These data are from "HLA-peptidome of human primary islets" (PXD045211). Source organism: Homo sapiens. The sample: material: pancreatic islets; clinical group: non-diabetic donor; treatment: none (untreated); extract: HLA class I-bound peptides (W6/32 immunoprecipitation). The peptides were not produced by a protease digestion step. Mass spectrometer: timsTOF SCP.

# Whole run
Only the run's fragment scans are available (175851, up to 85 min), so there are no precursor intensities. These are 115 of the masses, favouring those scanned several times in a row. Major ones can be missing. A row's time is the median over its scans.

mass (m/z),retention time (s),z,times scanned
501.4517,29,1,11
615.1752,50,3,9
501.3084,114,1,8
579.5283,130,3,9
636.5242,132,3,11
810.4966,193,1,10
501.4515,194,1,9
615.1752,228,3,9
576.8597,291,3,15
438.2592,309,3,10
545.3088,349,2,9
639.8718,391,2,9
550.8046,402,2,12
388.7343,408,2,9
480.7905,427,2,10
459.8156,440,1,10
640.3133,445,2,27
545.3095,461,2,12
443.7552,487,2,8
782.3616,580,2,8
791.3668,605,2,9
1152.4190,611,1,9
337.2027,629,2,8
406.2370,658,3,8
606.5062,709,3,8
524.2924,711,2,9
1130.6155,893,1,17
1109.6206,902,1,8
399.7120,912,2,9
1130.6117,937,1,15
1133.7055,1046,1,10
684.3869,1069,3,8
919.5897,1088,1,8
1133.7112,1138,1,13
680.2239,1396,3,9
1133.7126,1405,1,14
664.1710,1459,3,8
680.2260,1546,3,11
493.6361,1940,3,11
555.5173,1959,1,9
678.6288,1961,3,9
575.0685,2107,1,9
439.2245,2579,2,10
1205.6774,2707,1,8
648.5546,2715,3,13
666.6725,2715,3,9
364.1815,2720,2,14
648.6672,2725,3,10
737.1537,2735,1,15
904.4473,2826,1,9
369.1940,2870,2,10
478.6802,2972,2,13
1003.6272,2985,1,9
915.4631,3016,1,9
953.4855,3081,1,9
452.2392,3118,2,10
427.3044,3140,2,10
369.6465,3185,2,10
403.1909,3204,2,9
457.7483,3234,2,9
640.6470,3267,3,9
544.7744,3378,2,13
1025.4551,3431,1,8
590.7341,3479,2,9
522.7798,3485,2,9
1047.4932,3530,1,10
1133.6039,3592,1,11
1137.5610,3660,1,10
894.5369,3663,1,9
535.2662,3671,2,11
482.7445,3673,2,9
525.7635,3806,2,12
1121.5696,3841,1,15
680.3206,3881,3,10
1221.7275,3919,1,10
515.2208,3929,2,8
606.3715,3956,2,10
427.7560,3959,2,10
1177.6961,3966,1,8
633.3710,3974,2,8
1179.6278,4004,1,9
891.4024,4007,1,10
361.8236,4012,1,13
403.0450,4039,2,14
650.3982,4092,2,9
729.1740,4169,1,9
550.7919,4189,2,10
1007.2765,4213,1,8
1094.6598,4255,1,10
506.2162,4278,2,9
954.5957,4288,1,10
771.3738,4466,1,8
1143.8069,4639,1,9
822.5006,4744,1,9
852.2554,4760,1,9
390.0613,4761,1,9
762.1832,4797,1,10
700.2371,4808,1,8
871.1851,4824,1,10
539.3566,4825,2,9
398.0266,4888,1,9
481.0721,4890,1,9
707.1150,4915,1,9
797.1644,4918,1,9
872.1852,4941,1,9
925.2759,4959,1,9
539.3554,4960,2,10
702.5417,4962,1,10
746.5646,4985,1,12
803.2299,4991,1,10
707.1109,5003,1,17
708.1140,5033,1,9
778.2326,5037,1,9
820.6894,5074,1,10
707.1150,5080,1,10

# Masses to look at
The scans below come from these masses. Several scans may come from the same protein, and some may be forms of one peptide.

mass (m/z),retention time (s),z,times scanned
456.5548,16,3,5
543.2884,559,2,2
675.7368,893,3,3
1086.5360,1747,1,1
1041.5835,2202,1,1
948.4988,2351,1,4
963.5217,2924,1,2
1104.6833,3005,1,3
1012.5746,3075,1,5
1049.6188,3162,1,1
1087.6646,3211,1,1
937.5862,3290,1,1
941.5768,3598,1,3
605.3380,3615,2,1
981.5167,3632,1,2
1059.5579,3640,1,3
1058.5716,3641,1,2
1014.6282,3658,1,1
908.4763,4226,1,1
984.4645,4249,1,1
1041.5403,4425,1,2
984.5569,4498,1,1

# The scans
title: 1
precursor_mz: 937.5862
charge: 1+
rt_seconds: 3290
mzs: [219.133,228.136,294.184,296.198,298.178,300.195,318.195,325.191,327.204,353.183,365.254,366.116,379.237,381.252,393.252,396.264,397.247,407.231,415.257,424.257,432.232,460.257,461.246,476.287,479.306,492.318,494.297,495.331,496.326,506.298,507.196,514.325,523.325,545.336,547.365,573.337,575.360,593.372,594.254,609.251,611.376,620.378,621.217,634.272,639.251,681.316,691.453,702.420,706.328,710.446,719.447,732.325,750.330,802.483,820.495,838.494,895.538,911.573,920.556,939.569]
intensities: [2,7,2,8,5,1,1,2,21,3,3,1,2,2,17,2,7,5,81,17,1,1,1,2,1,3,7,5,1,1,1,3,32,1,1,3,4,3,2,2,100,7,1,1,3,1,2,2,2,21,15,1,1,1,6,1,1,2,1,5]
Rank 1: VQVPVPVTV
Assignment confidence: almost certain
Protein: Transcriptional repressor CTCF (CTCF, P49711)
Marked peaks:
y2: 219.133
b2: 228.136
PVP internal: 294.184
VPV internal: 296.198
PVT internal: 298.178
y3-H2O: 300.195
QVP internal: 325.191
b3: 327.204
VPVP internal: 393.252
a4: 396.264
y4-H2O: 397.247
b4-NH3: 407.231
y4: 415.257
b4: 424.257
PVPVT internal: 494.297
a5: 495.331
a5 M+1: 496.326
b5-NH3: 506.298
y5: 514.325
b5: 523.325
y6-H2O: 593.372
y6: 611.376
b6: 620.378
a7: 691.453
b7-NH3: 702.420
y7: 710.446
b7: 719.447
b8-H2O: 802.483
b8: 820.495
precursor-NH3: 920.556

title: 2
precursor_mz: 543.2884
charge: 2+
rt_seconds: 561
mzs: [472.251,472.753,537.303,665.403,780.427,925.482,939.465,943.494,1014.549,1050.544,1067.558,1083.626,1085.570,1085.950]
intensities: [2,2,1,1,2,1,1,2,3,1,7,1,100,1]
Rank 1: AAYDKFKDK
Assignment confidence: highly likely
Protein: Dynactin subunit 2 (DCTN2, Q13561)
Marked peaks:
y7++: 472.251
y4: 537.303
y5: 665.403
y6: 780.427
y7-H2O: 925.482
b8: 939.465
y7: 943.494
precursor: 1085.570

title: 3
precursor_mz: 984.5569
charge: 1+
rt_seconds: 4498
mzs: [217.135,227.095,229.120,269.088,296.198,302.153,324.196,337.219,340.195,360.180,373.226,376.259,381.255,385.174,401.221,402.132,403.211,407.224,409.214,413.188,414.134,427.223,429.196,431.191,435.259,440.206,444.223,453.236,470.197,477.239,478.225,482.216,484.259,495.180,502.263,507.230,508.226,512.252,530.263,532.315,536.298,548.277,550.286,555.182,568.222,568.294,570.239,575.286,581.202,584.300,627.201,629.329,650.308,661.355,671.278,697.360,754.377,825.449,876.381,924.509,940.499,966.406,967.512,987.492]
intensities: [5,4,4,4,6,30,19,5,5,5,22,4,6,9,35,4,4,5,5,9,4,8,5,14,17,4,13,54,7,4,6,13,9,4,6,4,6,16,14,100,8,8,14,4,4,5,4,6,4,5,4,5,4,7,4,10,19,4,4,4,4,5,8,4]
Rank 1: [-17.0265]-QLVEPFGVI
Assignment confidence: almost certain
Protein: Matrin-3 (MATR3, P43243)
Marked peaks:
a3: 296.198
PFG internal: 302.153
b3: 324.196
PFGV internal: 401.221
EPFG internal: 431.191
y4: 435.259
b4: 453.236
y5: 532.315
b5: 550.286
y6: 661.355
b6: 697.360
b7: 754.377
precursor-NH3: 967.512

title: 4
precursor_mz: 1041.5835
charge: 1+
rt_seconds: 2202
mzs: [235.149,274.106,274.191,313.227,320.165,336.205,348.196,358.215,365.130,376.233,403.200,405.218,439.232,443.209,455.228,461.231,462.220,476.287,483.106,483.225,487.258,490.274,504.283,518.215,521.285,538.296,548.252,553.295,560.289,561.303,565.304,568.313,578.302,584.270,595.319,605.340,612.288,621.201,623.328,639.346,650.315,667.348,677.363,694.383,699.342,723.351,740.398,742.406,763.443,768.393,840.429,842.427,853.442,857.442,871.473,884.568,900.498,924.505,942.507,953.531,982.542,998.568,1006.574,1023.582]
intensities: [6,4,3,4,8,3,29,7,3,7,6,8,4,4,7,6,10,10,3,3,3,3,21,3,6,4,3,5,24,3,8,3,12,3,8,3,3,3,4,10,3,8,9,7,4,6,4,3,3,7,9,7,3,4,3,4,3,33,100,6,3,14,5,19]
Rank 1: ALYVGYTRV
Assignment confidence: almost certain
Protein: Phospholipid phosphatase 2 (PLPP2, O43688)
Marked peaks:
y2: 274.191
YVG internal: 320.165
b3: 348.196
a5: 476.287
YVGY internal: 483.225
b5: 504.283
y4-NH3: 521.285
y4: 538.296
y5-NH3: 578.302
y5: 595.319
a6: 639.346
b6: 667.348
y6-NH3: 677.363
y6: 694.383
a7: 740.398
b7: 768.393
y7-NH3: 840.429
y7: 857.442
b8: 924.505
y8-NH3: 953.531
precursor-H2O: 1023.582

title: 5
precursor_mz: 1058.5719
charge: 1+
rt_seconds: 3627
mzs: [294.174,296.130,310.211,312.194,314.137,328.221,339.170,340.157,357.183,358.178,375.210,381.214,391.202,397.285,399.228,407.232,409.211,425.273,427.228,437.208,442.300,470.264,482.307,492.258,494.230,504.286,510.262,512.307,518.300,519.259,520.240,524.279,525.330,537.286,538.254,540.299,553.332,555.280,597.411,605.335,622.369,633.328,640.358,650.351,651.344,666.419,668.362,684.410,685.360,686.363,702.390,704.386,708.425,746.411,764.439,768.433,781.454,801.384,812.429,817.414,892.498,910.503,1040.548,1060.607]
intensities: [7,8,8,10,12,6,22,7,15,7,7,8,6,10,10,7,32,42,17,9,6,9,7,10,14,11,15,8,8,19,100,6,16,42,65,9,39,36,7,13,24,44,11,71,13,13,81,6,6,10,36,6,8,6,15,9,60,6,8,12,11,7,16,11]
Rank 1: QLDPTLLQM
Assignment confidence: almost certain
Protein: Transcriptional repressor CTCF (CTCF, P49711)
Marked peaks:
DPT-H2O internal: 296.130
TLL-H2O internal: 310.211
PTL internal: 312.194
DPT internal: 314.137
TLL internal: 328.221
b3: 357.183
y3: 391.202
PTLL internal: 425.273
b4-NH3: 437.208
y4: 504.286
b5-NH3: 538.254
PTLLQ internal: 553.332
b5: 555.280
y5: 605.335
b6-H2O: 650.351
b6-NH3: 651.344
b6: 668.362
y6-NH3: 685.360
y6: 702.390
b7: 781.454
y7: 817.414
precursor-H2O: 1040.548

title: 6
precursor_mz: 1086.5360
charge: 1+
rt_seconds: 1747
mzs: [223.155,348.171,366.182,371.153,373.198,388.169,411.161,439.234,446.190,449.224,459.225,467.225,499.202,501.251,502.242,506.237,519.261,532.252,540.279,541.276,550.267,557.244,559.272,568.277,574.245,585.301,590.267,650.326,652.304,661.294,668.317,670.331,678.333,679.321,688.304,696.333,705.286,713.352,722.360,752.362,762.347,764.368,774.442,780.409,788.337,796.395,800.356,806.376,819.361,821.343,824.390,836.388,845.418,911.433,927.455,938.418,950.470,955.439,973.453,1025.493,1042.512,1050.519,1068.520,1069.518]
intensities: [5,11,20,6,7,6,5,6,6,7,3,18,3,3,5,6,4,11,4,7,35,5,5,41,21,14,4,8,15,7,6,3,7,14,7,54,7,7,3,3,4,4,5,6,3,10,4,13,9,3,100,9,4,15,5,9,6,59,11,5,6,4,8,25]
Rank 1: HLDTTQQMI
Assignment confidence: almost certain
Protein: Dynactin subunit 2 (DCTN2, Q13561)
Marked peaks:
a2: 223.155
b3: 366.182
y3-H2O: 373.198
QQM internal: 388.169
a4: 439.234
DTTQ internal: 446.190
b4-H2O: 449.224
TTQQ internal: 459.225
b4: 467.225
y4-H2O: 501.251
y4-NH3: 502.242
y4: 519.261
a5: 540.279
b5-H2O: 550.267
b5: 568.277
b6-H2O: 678.333
b6-NH3: 679.321
b6: 696.333
a7: 796.395
b7-H2O: 806.376
y7-NH3: 819.361
b7: 824.390
y7: 836.388
b8-NH3: 938.418
b8: 955.439
precursor-H2O: 1068.520
precursor-NH3: 1069.518

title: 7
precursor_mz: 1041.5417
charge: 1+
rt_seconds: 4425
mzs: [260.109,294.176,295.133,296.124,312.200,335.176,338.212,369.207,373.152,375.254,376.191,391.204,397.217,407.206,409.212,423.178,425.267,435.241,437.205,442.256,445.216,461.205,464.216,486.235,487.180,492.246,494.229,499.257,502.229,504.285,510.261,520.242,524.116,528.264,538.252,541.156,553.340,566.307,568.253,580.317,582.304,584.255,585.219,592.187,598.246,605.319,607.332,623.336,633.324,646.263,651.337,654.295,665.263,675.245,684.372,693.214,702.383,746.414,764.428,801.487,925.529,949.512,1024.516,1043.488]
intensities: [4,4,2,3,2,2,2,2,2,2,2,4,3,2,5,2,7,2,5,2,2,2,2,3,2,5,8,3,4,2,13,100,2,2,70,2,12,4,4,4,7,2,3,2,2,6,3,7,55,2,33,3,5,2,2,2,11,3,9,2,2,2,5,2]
Against scan 5, this peptide measures about 17.03 Da lighter. Recurring here: that scan's y3, y4 and y6. Shifted by that mass: that scan's b5 to 538.252, b6 to 651.337, b7 to 764.428.
Rank 1: [-17.0265]-QLDPTLLQM
Assignment confidence: almost certain
Protein: Transcriptional repressor CTCF (CTCF, P49711)
Marked peaks:
y2-H2O: 260.109
y3: 391.204
a4: 409.212
b4: 437.205
y4: 504.285
a5: 510.261
b5-H2O: 520.242
b5: 538.252
PTLLQ internal: 553.340
y5: 605.319
a6: 623.336
b6-H2O: 633.324
b6: 651.337
y6-H2O: 684.372
y6: 702.383
b7-H2O: 746.414
b7: 764.428
precursor-NH3: 1024.516

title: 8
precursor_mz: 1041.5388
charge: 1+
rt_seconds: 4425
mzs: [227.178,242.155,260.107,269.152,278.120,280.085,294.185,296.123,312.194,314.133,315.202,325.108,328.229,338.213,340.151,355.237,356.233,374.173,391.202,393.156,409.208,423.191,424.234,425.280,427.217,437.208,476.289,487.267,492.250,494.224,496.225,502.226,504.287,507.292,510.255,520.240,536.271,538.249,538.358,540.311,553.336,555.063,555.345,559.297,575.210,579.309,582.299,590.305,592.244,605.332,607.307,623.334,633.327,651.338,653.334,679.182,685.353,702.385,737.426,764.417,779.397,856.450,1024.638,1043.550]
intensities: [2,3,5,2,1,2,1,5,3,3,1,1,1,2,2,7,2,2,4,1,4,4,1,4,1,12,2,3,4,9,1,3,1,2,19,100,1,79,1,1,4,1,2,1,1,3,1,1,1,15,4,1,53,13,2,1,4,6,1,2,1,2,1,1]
Same precursor as scan 7 and at about the same time. The peaks in common include that scan's b4, b5, b6, b7, y3, y4, y5 and y6.
Rank 1: [-17.0265]-QLDPTLLQM
Assignment confidence: almost certain
Protein: Transcriptional repressor CTCF (CTCF, P49711)
Marked peaks:
LL internal: 227.178
LQ internal: 242.155
y2-H2O: 260.107
y2: 278.120
PTL-H2O internal: 294.185
DPT-H2O internal: 296.123
PTL internal: 312.194
DPT internal: 314.133
TLL internal: 328.229
b3: 340.151
LLQ internal: 355.237
y3: 391.202
a4: 409.208
PTLL internal: 425.280
LDPT internal: 427.217
b4: 437.208
y4-NH3: 487.267
y4: 504.287
a5: 510.255
b5-H2O: 520.240
b5: 538.249
PTLLQ internal: 553.336
y5: 605.332
a6: 623.334
b6-H2O: 633.327
b6: 651.338
y6-NH3: 685.353
y6: 702.385
b7: 764.417

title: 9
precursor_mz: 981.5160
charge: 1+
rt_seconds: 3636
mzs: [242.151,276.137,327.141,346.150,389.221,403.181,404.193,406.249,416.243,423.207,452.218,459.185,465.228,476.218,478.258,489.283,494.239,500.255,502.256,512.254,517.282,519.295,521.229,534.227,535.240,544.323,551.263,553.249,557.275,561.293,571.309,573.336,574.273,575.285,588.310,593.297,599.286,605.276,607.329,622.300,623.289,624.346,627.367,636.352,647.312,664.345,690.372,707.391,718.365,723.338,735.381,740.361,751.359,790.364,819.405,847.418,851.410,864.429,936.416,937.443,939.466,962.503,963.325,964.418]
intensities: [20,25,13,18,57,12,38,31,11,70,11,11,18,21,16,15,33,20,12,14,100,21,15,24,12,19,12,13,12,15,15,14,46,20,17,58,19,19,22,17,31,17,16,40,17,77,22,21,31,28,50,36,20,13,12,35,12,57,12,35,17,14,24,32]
Rank 1: LQFQFAEV
Assignment confidence: almost certain
Protein: Leucine-rich repeat flightless-interacting protein 1 (LRRFIP1, Q32MZ4)
Marked peaks:
b2: 242.151
b3: 389.221
QFQ internal: 404.193
FQF internal: 423.207
y4: 465.228
QFAE internal: 476.218
a4: 489.283
FQFA internal: 494.239
b4-NH3: 500.255
b4: 517.282
QFQF internal: 551.263
y5-H2O: 575.285
y5: 593.297
a5: 636.352
b5-NH3: 647.312
b5: 664.345
a6: 707.391
b6-NH3: 718.365
y6-NH3: 723.338
b6: 735.381
y6: 740.361
b7-NH3: 847.418
y7-NH3: 851.410
b7: 864.429

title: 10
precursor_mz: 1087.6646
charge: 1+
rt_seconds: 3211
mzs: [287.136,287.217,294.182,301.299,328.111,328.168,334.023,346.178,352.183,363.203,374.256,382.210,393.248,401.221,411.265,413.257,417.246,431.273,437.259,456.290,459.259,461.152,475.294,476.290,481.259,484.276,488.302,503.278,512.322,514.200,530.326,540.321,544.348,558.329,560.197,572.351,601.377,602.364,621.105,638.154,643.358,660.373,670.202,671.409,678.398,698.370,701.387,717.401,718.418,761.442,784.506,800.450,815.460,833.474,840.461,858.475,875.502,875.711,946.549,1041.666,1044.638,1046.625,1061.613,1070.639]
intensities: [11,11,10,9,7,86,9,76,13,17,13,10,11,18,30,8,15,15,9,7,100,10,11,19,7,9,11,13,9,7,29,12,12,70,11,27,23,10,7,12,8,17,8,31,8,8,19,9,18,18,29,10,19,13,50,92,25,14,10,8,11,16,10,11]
Rank 1: VLPTFILER
Assignment confidence: almost certain
Protein: Oxysterol-binding protein-related protein 9 (OSBPL9, Q96SU4)
Marked peaks:
PTF-H2O internal: 328.168
PTF internal: 346.178
b4-H2O: 393.248
b4: 411.265
y3: 417.246
LPTF internal: 459.259
TFIL internal: 475.294
y4-H2O: 512.322
y4: 530.326
b5-H2O: 540.321
b5: 558.329
PTFIL internal: 572.351
y5-NH3: 660.373
b6: 671.409
PTFILE internal: 701.387
y6-NH3: 761.442
b7: 784.506
y7-NH3: 858.475
y7: 875.502
precursor-NH3: 1070.639

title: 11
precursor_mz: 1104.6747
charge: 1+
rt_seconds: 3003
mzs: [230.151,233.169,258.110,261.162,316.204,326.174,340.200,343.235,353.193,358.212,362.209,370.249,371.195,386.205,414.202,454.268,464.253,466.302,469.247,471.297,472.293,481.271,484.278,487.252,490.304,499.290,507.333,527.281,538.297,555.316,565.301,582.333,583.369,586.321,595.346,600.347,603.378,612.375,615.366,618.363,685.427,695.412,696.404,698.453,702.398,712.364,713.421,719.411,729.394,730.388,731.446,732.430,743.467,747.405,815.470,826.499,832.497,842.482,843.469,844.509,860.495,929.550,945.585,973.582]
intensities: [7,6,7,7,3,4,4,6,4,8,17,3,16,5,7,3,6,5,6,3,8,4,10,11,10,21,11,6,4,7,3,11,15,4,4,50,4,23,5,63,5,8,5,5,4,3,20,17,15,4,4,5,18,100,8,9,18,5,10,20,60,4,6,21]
Rank 1: FLTKQEILL
Assignment confidence: almost certain
Protein: Calcium and integrin-binding protein 1 (CIB1, Q99828)
Marked peaks:
TK internal: 230.151
a2: 233.169
QE internal: 258.110
b2: 261.162
TKQ-H2O internal: 340.200
LTK internal: 343.235
TKQ internal: 358.212
b3: 362.209
QEI internal: 371.195
KQE internal: 386.205
LTKQ internal: 471.297
b4-H2O: 472.293
QEIL internal: 484.278
TKQE internal: 487.252
b4: 490.304
KQEI internal: 499.290
b5-H2O: 600.347
y5: 615.366
b5: 618.363
a6: 719.411
b6-H2O: 729.394
b6-NH3: 730.388
y6: 743.467
b6: 747.405
y7-H2O: 826.499
a7: 832.497
b7-H2O: 842.482
b7-NH3: 843.469
y7: 844.509
b7: 860.495
a8: 945.585
b8: 973.582

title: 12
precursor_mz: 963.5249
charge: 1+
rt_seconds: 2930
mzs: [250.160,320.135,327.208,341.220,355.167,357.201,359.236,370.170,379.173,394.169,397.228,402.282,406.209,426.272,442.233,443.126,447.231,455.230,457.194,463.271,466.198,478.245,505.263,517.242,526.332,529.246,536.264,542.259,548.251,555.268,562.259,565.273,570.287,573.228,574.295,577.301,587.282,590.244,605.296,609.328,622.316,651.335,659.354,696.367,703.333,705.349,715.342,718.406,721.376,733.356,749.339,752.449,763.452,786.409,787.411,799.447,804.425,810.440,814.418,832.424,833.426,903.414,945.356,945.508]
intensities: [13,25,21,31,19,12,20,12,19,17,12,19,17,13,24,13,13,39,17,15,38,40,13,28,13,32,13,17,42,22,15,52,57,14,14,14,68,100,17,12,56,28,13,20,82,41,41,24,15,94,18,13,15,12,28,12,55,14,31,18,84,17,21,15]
Rank 1: GPISSYQVL
Assignment confidence: about even
Alternatives: LQAEYQVL, about even
The fragments do not clearly separate these candidates.
Protein: Sushi domain-containing protein 1 (SUSD1, Q6UWL2), if the peptide is right
Marked peaks, taking the likeliest candidate:
y3-H2O: 341.220
b5: 442.233
SSYQ internal: 466.198
a6: 577.301
b6-H2O: 587.282
b6: 605.296
y5: 609.328
y6: 696.367
b7-H2O: 715.342
b7: 733.356
a8: 804.425
b8-H2O: 814.418
b8: 832.424
precursor-H2O: 945.508

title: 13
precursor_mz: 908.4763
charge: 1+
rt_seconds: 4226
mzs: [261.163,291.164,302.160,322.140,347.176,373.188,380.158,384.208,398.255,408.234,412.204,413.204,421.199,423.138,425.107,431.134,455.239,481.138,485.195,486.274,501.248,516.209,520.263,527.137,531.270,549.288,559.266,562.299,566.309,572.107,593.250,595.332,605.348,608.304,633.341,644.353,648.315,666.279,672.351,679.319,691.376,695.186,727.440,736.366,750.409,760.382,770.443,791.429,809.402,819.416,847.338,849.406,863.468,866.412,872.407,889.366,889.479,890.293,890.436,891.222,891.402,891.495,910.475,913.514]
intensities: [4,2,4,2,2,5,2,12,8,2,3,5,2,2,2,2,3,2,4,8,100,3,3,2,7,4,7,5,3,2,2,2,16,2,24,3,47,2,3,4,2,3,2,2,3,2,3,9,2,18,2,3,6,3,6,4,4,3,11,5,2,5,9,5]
Rank 1: FLFPGAWA
Assignment confidence: almost certain
Protein: G-protein coupled receptor family C group 5 member C (GPRC5C, Q9NQ84)
Marked peaks:
b2: 261.163
y3: 347.176
FPGA internal: 373.188
b3: 408.234
PGAW internal: 412.204
y5: 501.248
b5: 562.299
a6: 605.348
b6: 633.341
y6: 648.315
a7: 791.429
b7: 819.416
precursor-H2O: 890.436

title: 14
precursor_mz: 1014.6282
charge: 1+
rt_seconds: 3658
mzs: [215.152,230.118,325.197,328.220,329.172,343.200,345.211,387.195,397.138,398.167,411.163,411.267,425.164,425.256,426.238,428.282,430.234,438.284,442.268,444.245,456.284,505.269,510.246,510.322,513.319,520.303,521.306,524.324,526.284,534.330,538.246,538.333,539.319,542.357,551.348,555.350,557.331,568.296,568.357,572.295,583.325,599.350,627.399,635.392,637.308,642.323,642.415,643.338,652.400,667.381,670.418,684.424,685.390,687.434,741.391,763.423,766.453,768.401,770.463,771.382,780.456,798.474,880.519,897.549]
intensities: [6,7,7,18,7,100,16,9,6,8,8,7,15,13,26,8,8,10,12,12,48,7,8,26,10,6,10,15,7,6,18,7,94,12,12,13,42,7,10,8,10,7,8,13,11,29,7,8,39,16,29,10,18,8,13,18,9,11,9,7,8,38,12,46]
Rank 1: TQIITLQVV
Assignment confidence: almost certain
Protein: Transcriptional repressor CTCF (CTCF, P49711)
Marked peaks:
b2: 230.118
IIT internal: 328.220
b3: 343.200
y3: 345.211
TLQV internal: 442.268
b4: 456.284
b5-H2O: 539.319
b5: 557.331
a6: 642.415
b6-H2O: 652.400
b6: 670.418
b7-H2O: 780.456
b7: 798.474
b8-NH3: 880.519
b8: 897.549

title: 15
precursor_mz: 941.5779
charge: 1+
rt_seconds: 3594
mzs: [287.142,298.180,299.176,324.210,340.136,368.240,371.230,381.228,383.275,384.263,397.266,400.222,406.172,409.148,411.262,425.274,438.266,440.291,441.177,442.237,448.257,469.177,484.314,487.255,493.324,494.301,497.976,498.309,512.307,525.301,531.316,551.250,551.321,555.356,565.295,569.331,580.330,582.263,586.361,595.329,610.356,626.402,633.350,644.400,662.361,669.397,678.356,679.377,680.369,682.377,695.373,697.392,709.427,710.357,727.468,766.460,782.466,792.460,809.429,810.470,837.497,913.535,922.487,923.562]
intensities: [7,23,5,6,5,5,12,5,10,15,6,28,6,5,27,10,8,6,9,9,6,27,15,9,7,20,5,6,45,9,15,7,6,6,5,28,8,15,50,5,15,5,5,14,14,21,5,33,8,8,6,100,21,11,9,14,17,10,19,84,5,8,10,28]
Rank 1: SPLLTGQIL
Assignment confidence: highly likely
Alternatives: VTPLTGQLL, less likely
The fragments do not clearly separate these candidates.
Protein: Conserved oligomeric Golgi complex subunit 2 (COG2, Q14746)
Marked peaks, taking the likeliest candidate:
b3: 298.180
GQI internal: 299.176
LTGQ internal: 400.222
b4: 411.262
PLLT internal: 425.274
a5: 484.314
b5-H2O: 494.301
b5: 512.307
y5: 531.316
b6-H2O: 551.321
b6: 569.331
PLLTGQ internal: 610.356
y6: 644.400
a7: 669.397
b7-H2O: 679.377
b7-NH3: 680.369
b7: 697.392
b8-H2O: 792.460
b8: 810.470
precursor-H2O: 923.562

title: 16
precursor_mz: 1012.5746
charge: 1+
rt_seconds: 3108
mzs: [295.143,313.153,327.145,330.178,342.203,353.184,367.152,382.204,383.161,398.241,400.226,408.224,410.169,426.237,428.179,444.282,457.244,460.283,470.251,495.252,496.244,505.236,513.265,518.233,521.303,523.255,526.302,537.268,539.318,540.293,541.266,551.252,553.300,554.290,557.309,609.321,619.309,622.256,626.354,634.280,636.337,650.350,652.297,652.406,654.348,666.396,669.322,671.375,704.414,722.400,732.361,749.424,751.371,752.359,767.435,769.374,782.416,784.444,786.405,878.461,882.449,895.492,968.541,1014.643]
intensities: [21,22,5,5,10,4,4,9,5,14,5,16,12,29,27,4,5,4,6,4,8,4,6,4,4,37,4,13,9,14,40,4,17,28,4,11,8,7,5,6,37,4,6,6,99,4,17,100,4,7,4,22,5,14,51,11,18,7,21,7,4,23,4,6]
Rank 1: LIDPNTLQV
Assignment confidence: almost certain
Protein: 60S ribosomal export protein NMD3 (NMD3, Q96D46)
Marked peaks:
PNT-H2O internal: 295.143
PNT internal: 313.153
b3: 342.203
PNTL internal: 426.237
DPNT internal: 428.179
NTLQ internal: 457.244
y4: 460.283
b5: 553.300
PNTLQ internal: 554.290
a6: 626.354
b6-H2O: 636.337
b6: 654.348
y6: 671.375
b7-H2O: 749.424
b7: 767.435
y7-NH3: 769.374
y7: 786.405
b8-NH3: 878.461
b8: 895.492

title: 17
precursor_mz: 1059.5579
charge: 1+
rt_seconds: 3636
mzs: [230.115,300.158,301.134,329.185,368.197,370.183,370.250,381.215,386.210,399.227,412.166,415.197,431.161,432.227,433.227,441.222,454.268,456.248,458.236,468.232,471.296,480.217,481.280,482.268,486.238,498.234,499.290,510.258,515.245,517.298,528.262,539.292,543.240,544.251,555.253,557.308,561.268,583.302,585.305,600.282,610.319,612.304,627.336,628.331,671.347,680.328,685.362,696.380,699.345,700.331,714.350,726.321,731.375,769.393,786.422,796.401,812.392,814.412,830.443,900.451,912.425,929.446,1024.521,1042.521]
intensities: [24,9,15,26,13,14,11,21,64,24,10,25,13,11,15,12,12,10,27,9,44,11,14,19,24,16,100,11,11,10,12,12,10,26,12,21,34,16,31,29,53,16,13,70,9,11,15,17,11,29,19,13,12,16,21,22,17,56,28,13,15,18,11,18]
Rank 1: TQVGIEWNL
Assignment confidence: almost certain
Protein: Cytochrome c oxidase subunit 7B, mitochondrial (COX7B, P24311)
Marked peaks:
b2: 230.115
GIE internal: 300.158
WN internal: 301.134
b3: 329.185
b4-H2O: 368.197
b4: 386.210
VGIE internal: 399.227
y3: 432.227
a5: 471.296
b5-H2O: 481.280
b5-NH3: 482.268
GIEW internal: 486.238
b5: 499.290
y4: 561.268
b6-H2O: 610.319
b6: 628.331
y6-NH3: 714.350
y6: 731.375
a7: 786.422
b7-H2O: 796.401
b7: 814.412
y7: 830.443
precursor-NH3: 1042.521

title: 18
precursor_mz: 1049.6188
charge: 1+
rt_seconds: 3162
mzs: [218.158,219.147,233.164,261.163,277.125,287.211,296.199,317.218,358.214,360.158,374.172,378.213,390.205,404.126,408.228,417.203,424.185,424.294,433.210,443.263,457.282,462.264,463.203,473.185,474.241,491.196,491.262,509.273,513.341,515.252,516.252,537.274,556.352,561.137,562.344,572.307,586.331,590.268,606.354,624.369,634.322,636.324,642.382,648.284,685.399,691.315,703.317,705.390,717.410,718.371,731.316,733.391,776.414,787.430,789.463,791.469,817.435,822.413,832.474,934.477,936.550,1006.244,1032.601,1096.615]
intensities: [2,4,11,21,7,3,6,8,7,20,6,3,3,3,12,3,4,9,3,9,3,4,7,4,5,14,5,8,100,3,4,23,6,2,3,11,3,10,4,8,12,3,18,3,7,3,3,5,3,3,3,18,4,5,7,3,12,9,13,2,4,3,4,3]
Rank 1: FLFEPVVKA
Assignment confidence: almost certain
Protein: Serine/threonine-protein phosphatase 4 regulatory subunit 3A (PPP4R3A, Q6IN85)
Marked peaks:
a2: 233.164
b2: 261.163
PVV internal: 296.199
y3: 317.218
FEP internal: 374.172
LFE internal: 390.205
b3: 408.228
PVVK internal: 424.294
a4: 509.273
y5: 513.341
b4: 537.274
y6-H2O: 624.369
b5: 634.322
y6: 642.382
a6: 705.390
b6: 733.391
y7: 789.463
b7: 832.474
precursor-NH3: 1032.601

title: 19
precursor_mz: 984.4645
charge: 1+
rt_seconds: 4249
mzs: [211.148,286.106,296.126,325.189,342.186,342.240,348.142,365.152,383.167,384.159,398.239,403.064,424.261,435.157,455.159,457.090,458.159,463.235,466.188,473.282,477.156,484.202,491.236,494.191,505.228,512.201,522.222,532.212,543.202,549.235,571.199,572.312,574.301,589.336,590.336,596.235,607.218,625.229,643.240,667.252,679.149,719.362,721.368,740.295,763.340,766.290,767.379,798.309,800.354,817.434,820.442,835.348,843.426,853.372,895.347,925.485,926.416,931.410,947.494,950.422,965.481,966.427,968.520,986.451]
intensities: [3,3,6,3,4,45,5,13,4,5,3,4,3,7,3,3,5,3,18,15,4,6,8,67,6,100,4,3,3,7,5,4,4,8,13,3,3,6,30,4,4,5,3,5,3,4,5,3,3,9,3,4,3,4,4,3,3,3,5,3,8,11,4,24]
Rank 1: [-17.0265]-QPSSEMPLL
Assignment confidence: highly likely
Protein: Copper-transporting ATPase 1 (ATP7A, Q04656)
Marked peaks:
PL internal: 211.148
b3: 296.126
MPL internal: 342.186
y3: 342.240
b4-H2O: 365.152
SSEM internal: 435.157
y4: 473.282
a5: 484.202
b5-H2O: 494.191
b5: 512.201
PSSEM internal: 532.212
b6-H2O: 625.229
b6: 643.240
b7: 740.295
b8: 853.372

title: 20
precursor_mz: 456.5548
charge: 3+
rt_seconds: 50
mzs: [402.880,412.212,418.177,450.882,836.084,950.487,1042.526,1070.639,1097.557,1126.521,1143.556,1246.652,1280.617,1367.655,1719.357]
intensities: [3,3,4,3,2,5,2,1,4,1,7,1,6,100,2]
Rank 1: SHQKRTPDFHD
Assignment confidence: highly likely
Protein: Cytochrome c oxidase subunit 7B, mitochondrial (COX7B, P24311)
Marked peaks:
y3: 418.177
precursor-NH3+++: 450.882
b8: 950.487
b9: 1097.557
y9-NH3: 1126.521
y9: 1143.556
y10: 1280.617
precursor: 1367.655

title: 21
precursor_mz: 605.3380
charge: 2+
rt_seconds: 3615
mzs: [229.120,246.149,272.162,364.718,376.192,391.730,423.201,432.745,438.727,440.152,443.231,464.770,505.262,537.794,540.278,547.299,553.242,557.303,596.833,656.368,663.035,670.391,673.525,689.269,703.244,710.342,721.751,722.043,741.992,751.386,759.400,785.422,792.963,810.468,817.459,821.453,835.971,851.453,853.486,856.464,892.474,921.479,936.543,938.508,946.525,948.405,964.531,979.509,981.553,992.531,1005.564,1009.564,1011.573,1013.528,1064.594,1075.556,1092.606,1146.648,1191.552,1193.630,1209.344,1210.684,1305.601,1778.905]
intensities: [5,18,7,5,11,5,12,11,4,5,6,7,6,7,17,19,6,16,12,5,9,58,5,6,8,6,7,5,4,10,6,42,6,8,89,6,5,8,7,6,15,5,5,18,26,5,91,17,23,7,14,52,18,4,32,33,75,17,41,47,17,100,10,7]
Rank 1: SLAERLFFQV
Assignment confidence: almost certain
Protein: N-acetylaspartate synthetase (NAT8L, Q8N9F0)
Marked peaks:
y2-NH3: 229.120
y2: 246.149
b3: 272.162
y3-NH3: 376.192
FFQ internal: 423.201
y8++: 505.262
b9-H2O++: 537.794
y4: 540.278
b5: 557.303
precursor-NH3++: 596.833
b6: 670.391
b7: 817.459
y7-NH3: 921.479
a8: 936.543
y7: 938.508
b8-H2O: 946.525
b8: 964.531
y8-NH3: 992.531
y8: 1009.564
a9: 1064.594
b9-NH3: 1075.556
b9: 1092.606

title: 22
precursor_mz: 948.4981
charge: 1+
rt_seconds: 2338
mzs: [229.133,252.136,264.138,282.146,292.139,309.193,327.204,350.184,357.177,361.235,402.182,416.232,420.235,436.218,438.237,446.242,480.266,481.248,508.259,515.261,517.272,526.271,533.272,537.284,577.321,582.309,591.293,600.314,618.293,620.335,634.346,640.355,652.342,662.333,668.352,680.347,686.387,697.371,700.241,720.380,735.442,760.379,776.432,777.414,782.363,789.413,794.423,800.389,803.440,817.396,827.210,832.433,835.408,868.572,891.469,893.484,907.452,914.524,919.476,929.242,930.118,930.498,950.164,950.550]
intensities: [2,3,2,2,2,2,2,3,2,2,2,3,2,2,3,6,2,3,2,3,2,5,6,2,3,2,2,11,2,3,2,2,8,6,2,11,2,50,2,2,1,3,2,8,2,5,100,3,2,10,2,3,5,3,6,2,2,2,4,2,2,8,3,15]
Rank 1: GPPPPSFHL
Assignment confidence: almost certain
Protein: Matrin-3 (MATR3, P43243)
Marked peaks:
b3: 252.136
PPS-H2O internal: 264.138
PPS internal: 282.146
y3: 416.232
b5: 446.242
b6-H2O: 515.261
PPPSF internal: 526.271
b6: 533.272
y5-H2O: 582.309
y5: 600.314
a7: 652.342
b7-H2O: 662.333
b7: 680.347
y6: 697.371
a8: 789.413
y7: 794.423
b8: 817.396
y8: 891.469
precursor-H2O: 930.498

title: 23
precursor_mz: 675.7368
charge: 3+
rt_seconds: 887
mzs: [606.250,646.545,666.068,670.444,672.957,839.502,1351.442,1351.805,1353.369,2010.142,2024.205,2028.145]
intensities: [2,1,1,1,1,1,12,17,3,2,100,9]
Rank 1: unassigned

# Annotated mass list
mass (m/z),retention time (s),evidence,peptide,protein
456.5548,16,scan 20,SHQKRTPDFHD,COX7B
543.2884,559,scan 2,AAYDKFKDK,DCTN2
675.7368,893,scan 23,unassigned,-
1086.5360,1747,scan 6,HLDTTQQMI,DCTN2
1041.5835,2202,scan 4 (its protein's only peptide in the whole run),ALYVGYTRV,PLPP2 (rests on one peptide)
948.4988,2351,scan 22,GPPPPSFHL,MATR3
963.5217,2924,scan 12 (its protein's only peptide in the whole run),GPISSYQVL (uncertain),"SUSD1, if the peptide is right (rests on one peptide)"
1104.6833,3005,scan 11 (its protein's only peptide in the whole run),FLTKQEILL,CIB1 (rests on one peptide)
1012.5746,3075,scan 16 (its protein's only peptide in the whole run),LIDPNTLQV,NMD3 (rests on one peptide)
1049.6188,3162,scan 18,FLFEPVVKA,PPP4R3A
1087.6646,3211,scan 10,VLPTFILER,OSBPL9
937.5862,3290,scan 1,VQVPVPVTV,CTCF
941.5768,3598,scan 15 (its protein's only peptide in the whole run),SPLLTGQIL,COG2 (rests on one peptide)
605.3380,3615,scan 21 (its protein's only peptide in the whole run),SLAERLFFQV,NAT8L (rests on one peptide)
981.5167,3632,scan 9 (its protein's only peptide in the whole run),LQFQFAEV,LRRFIP1 (rests on one peptide)
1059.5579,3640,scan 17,TQVGIEWNL,COX7B
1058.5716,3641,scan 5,QLDPTLLQM,CTCF
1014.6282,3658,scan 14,TQIITLQVV,CTCF
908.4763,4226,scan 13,FLFPGAWA,GPRC5C
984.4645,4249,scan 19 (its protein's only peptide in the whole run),[-17.0265]-QPSSEMPLL,ATP7A (rests on one peptide)
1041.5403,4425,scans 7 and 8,[-17.0265]-QLDPTLLQM,CTCF
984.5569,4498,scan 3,[-17.0265]-QLVEPFGVI,MATR3

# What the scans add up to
- Scans 1, 5, 7, 8 and 14: 3 peptides of Transcriptional repressor CTCF (CTCF, P49711). These scans cover residues 65-73, 93-101 and 116-124 of its 727 residues.
- Scans 2 and 6: 2 peptides of Dynactin subunit 2 (DCTN2, Q13561). These scans cover residues 52-60 and 352-360 of its 401 residues.
- Scans 3 and 22: 2 peptides of Matrin-3 (MATR3, P43243). These scans cover residues 357-365 and 417-425 of its 847 residues.
- Scans 17 and 20: 2 peptides of Cytochrome c oxidase subunit 7B, mitochondrial (COX7B, P24311). These scans cover residues 25-35 and 58-66 of its 80 residues.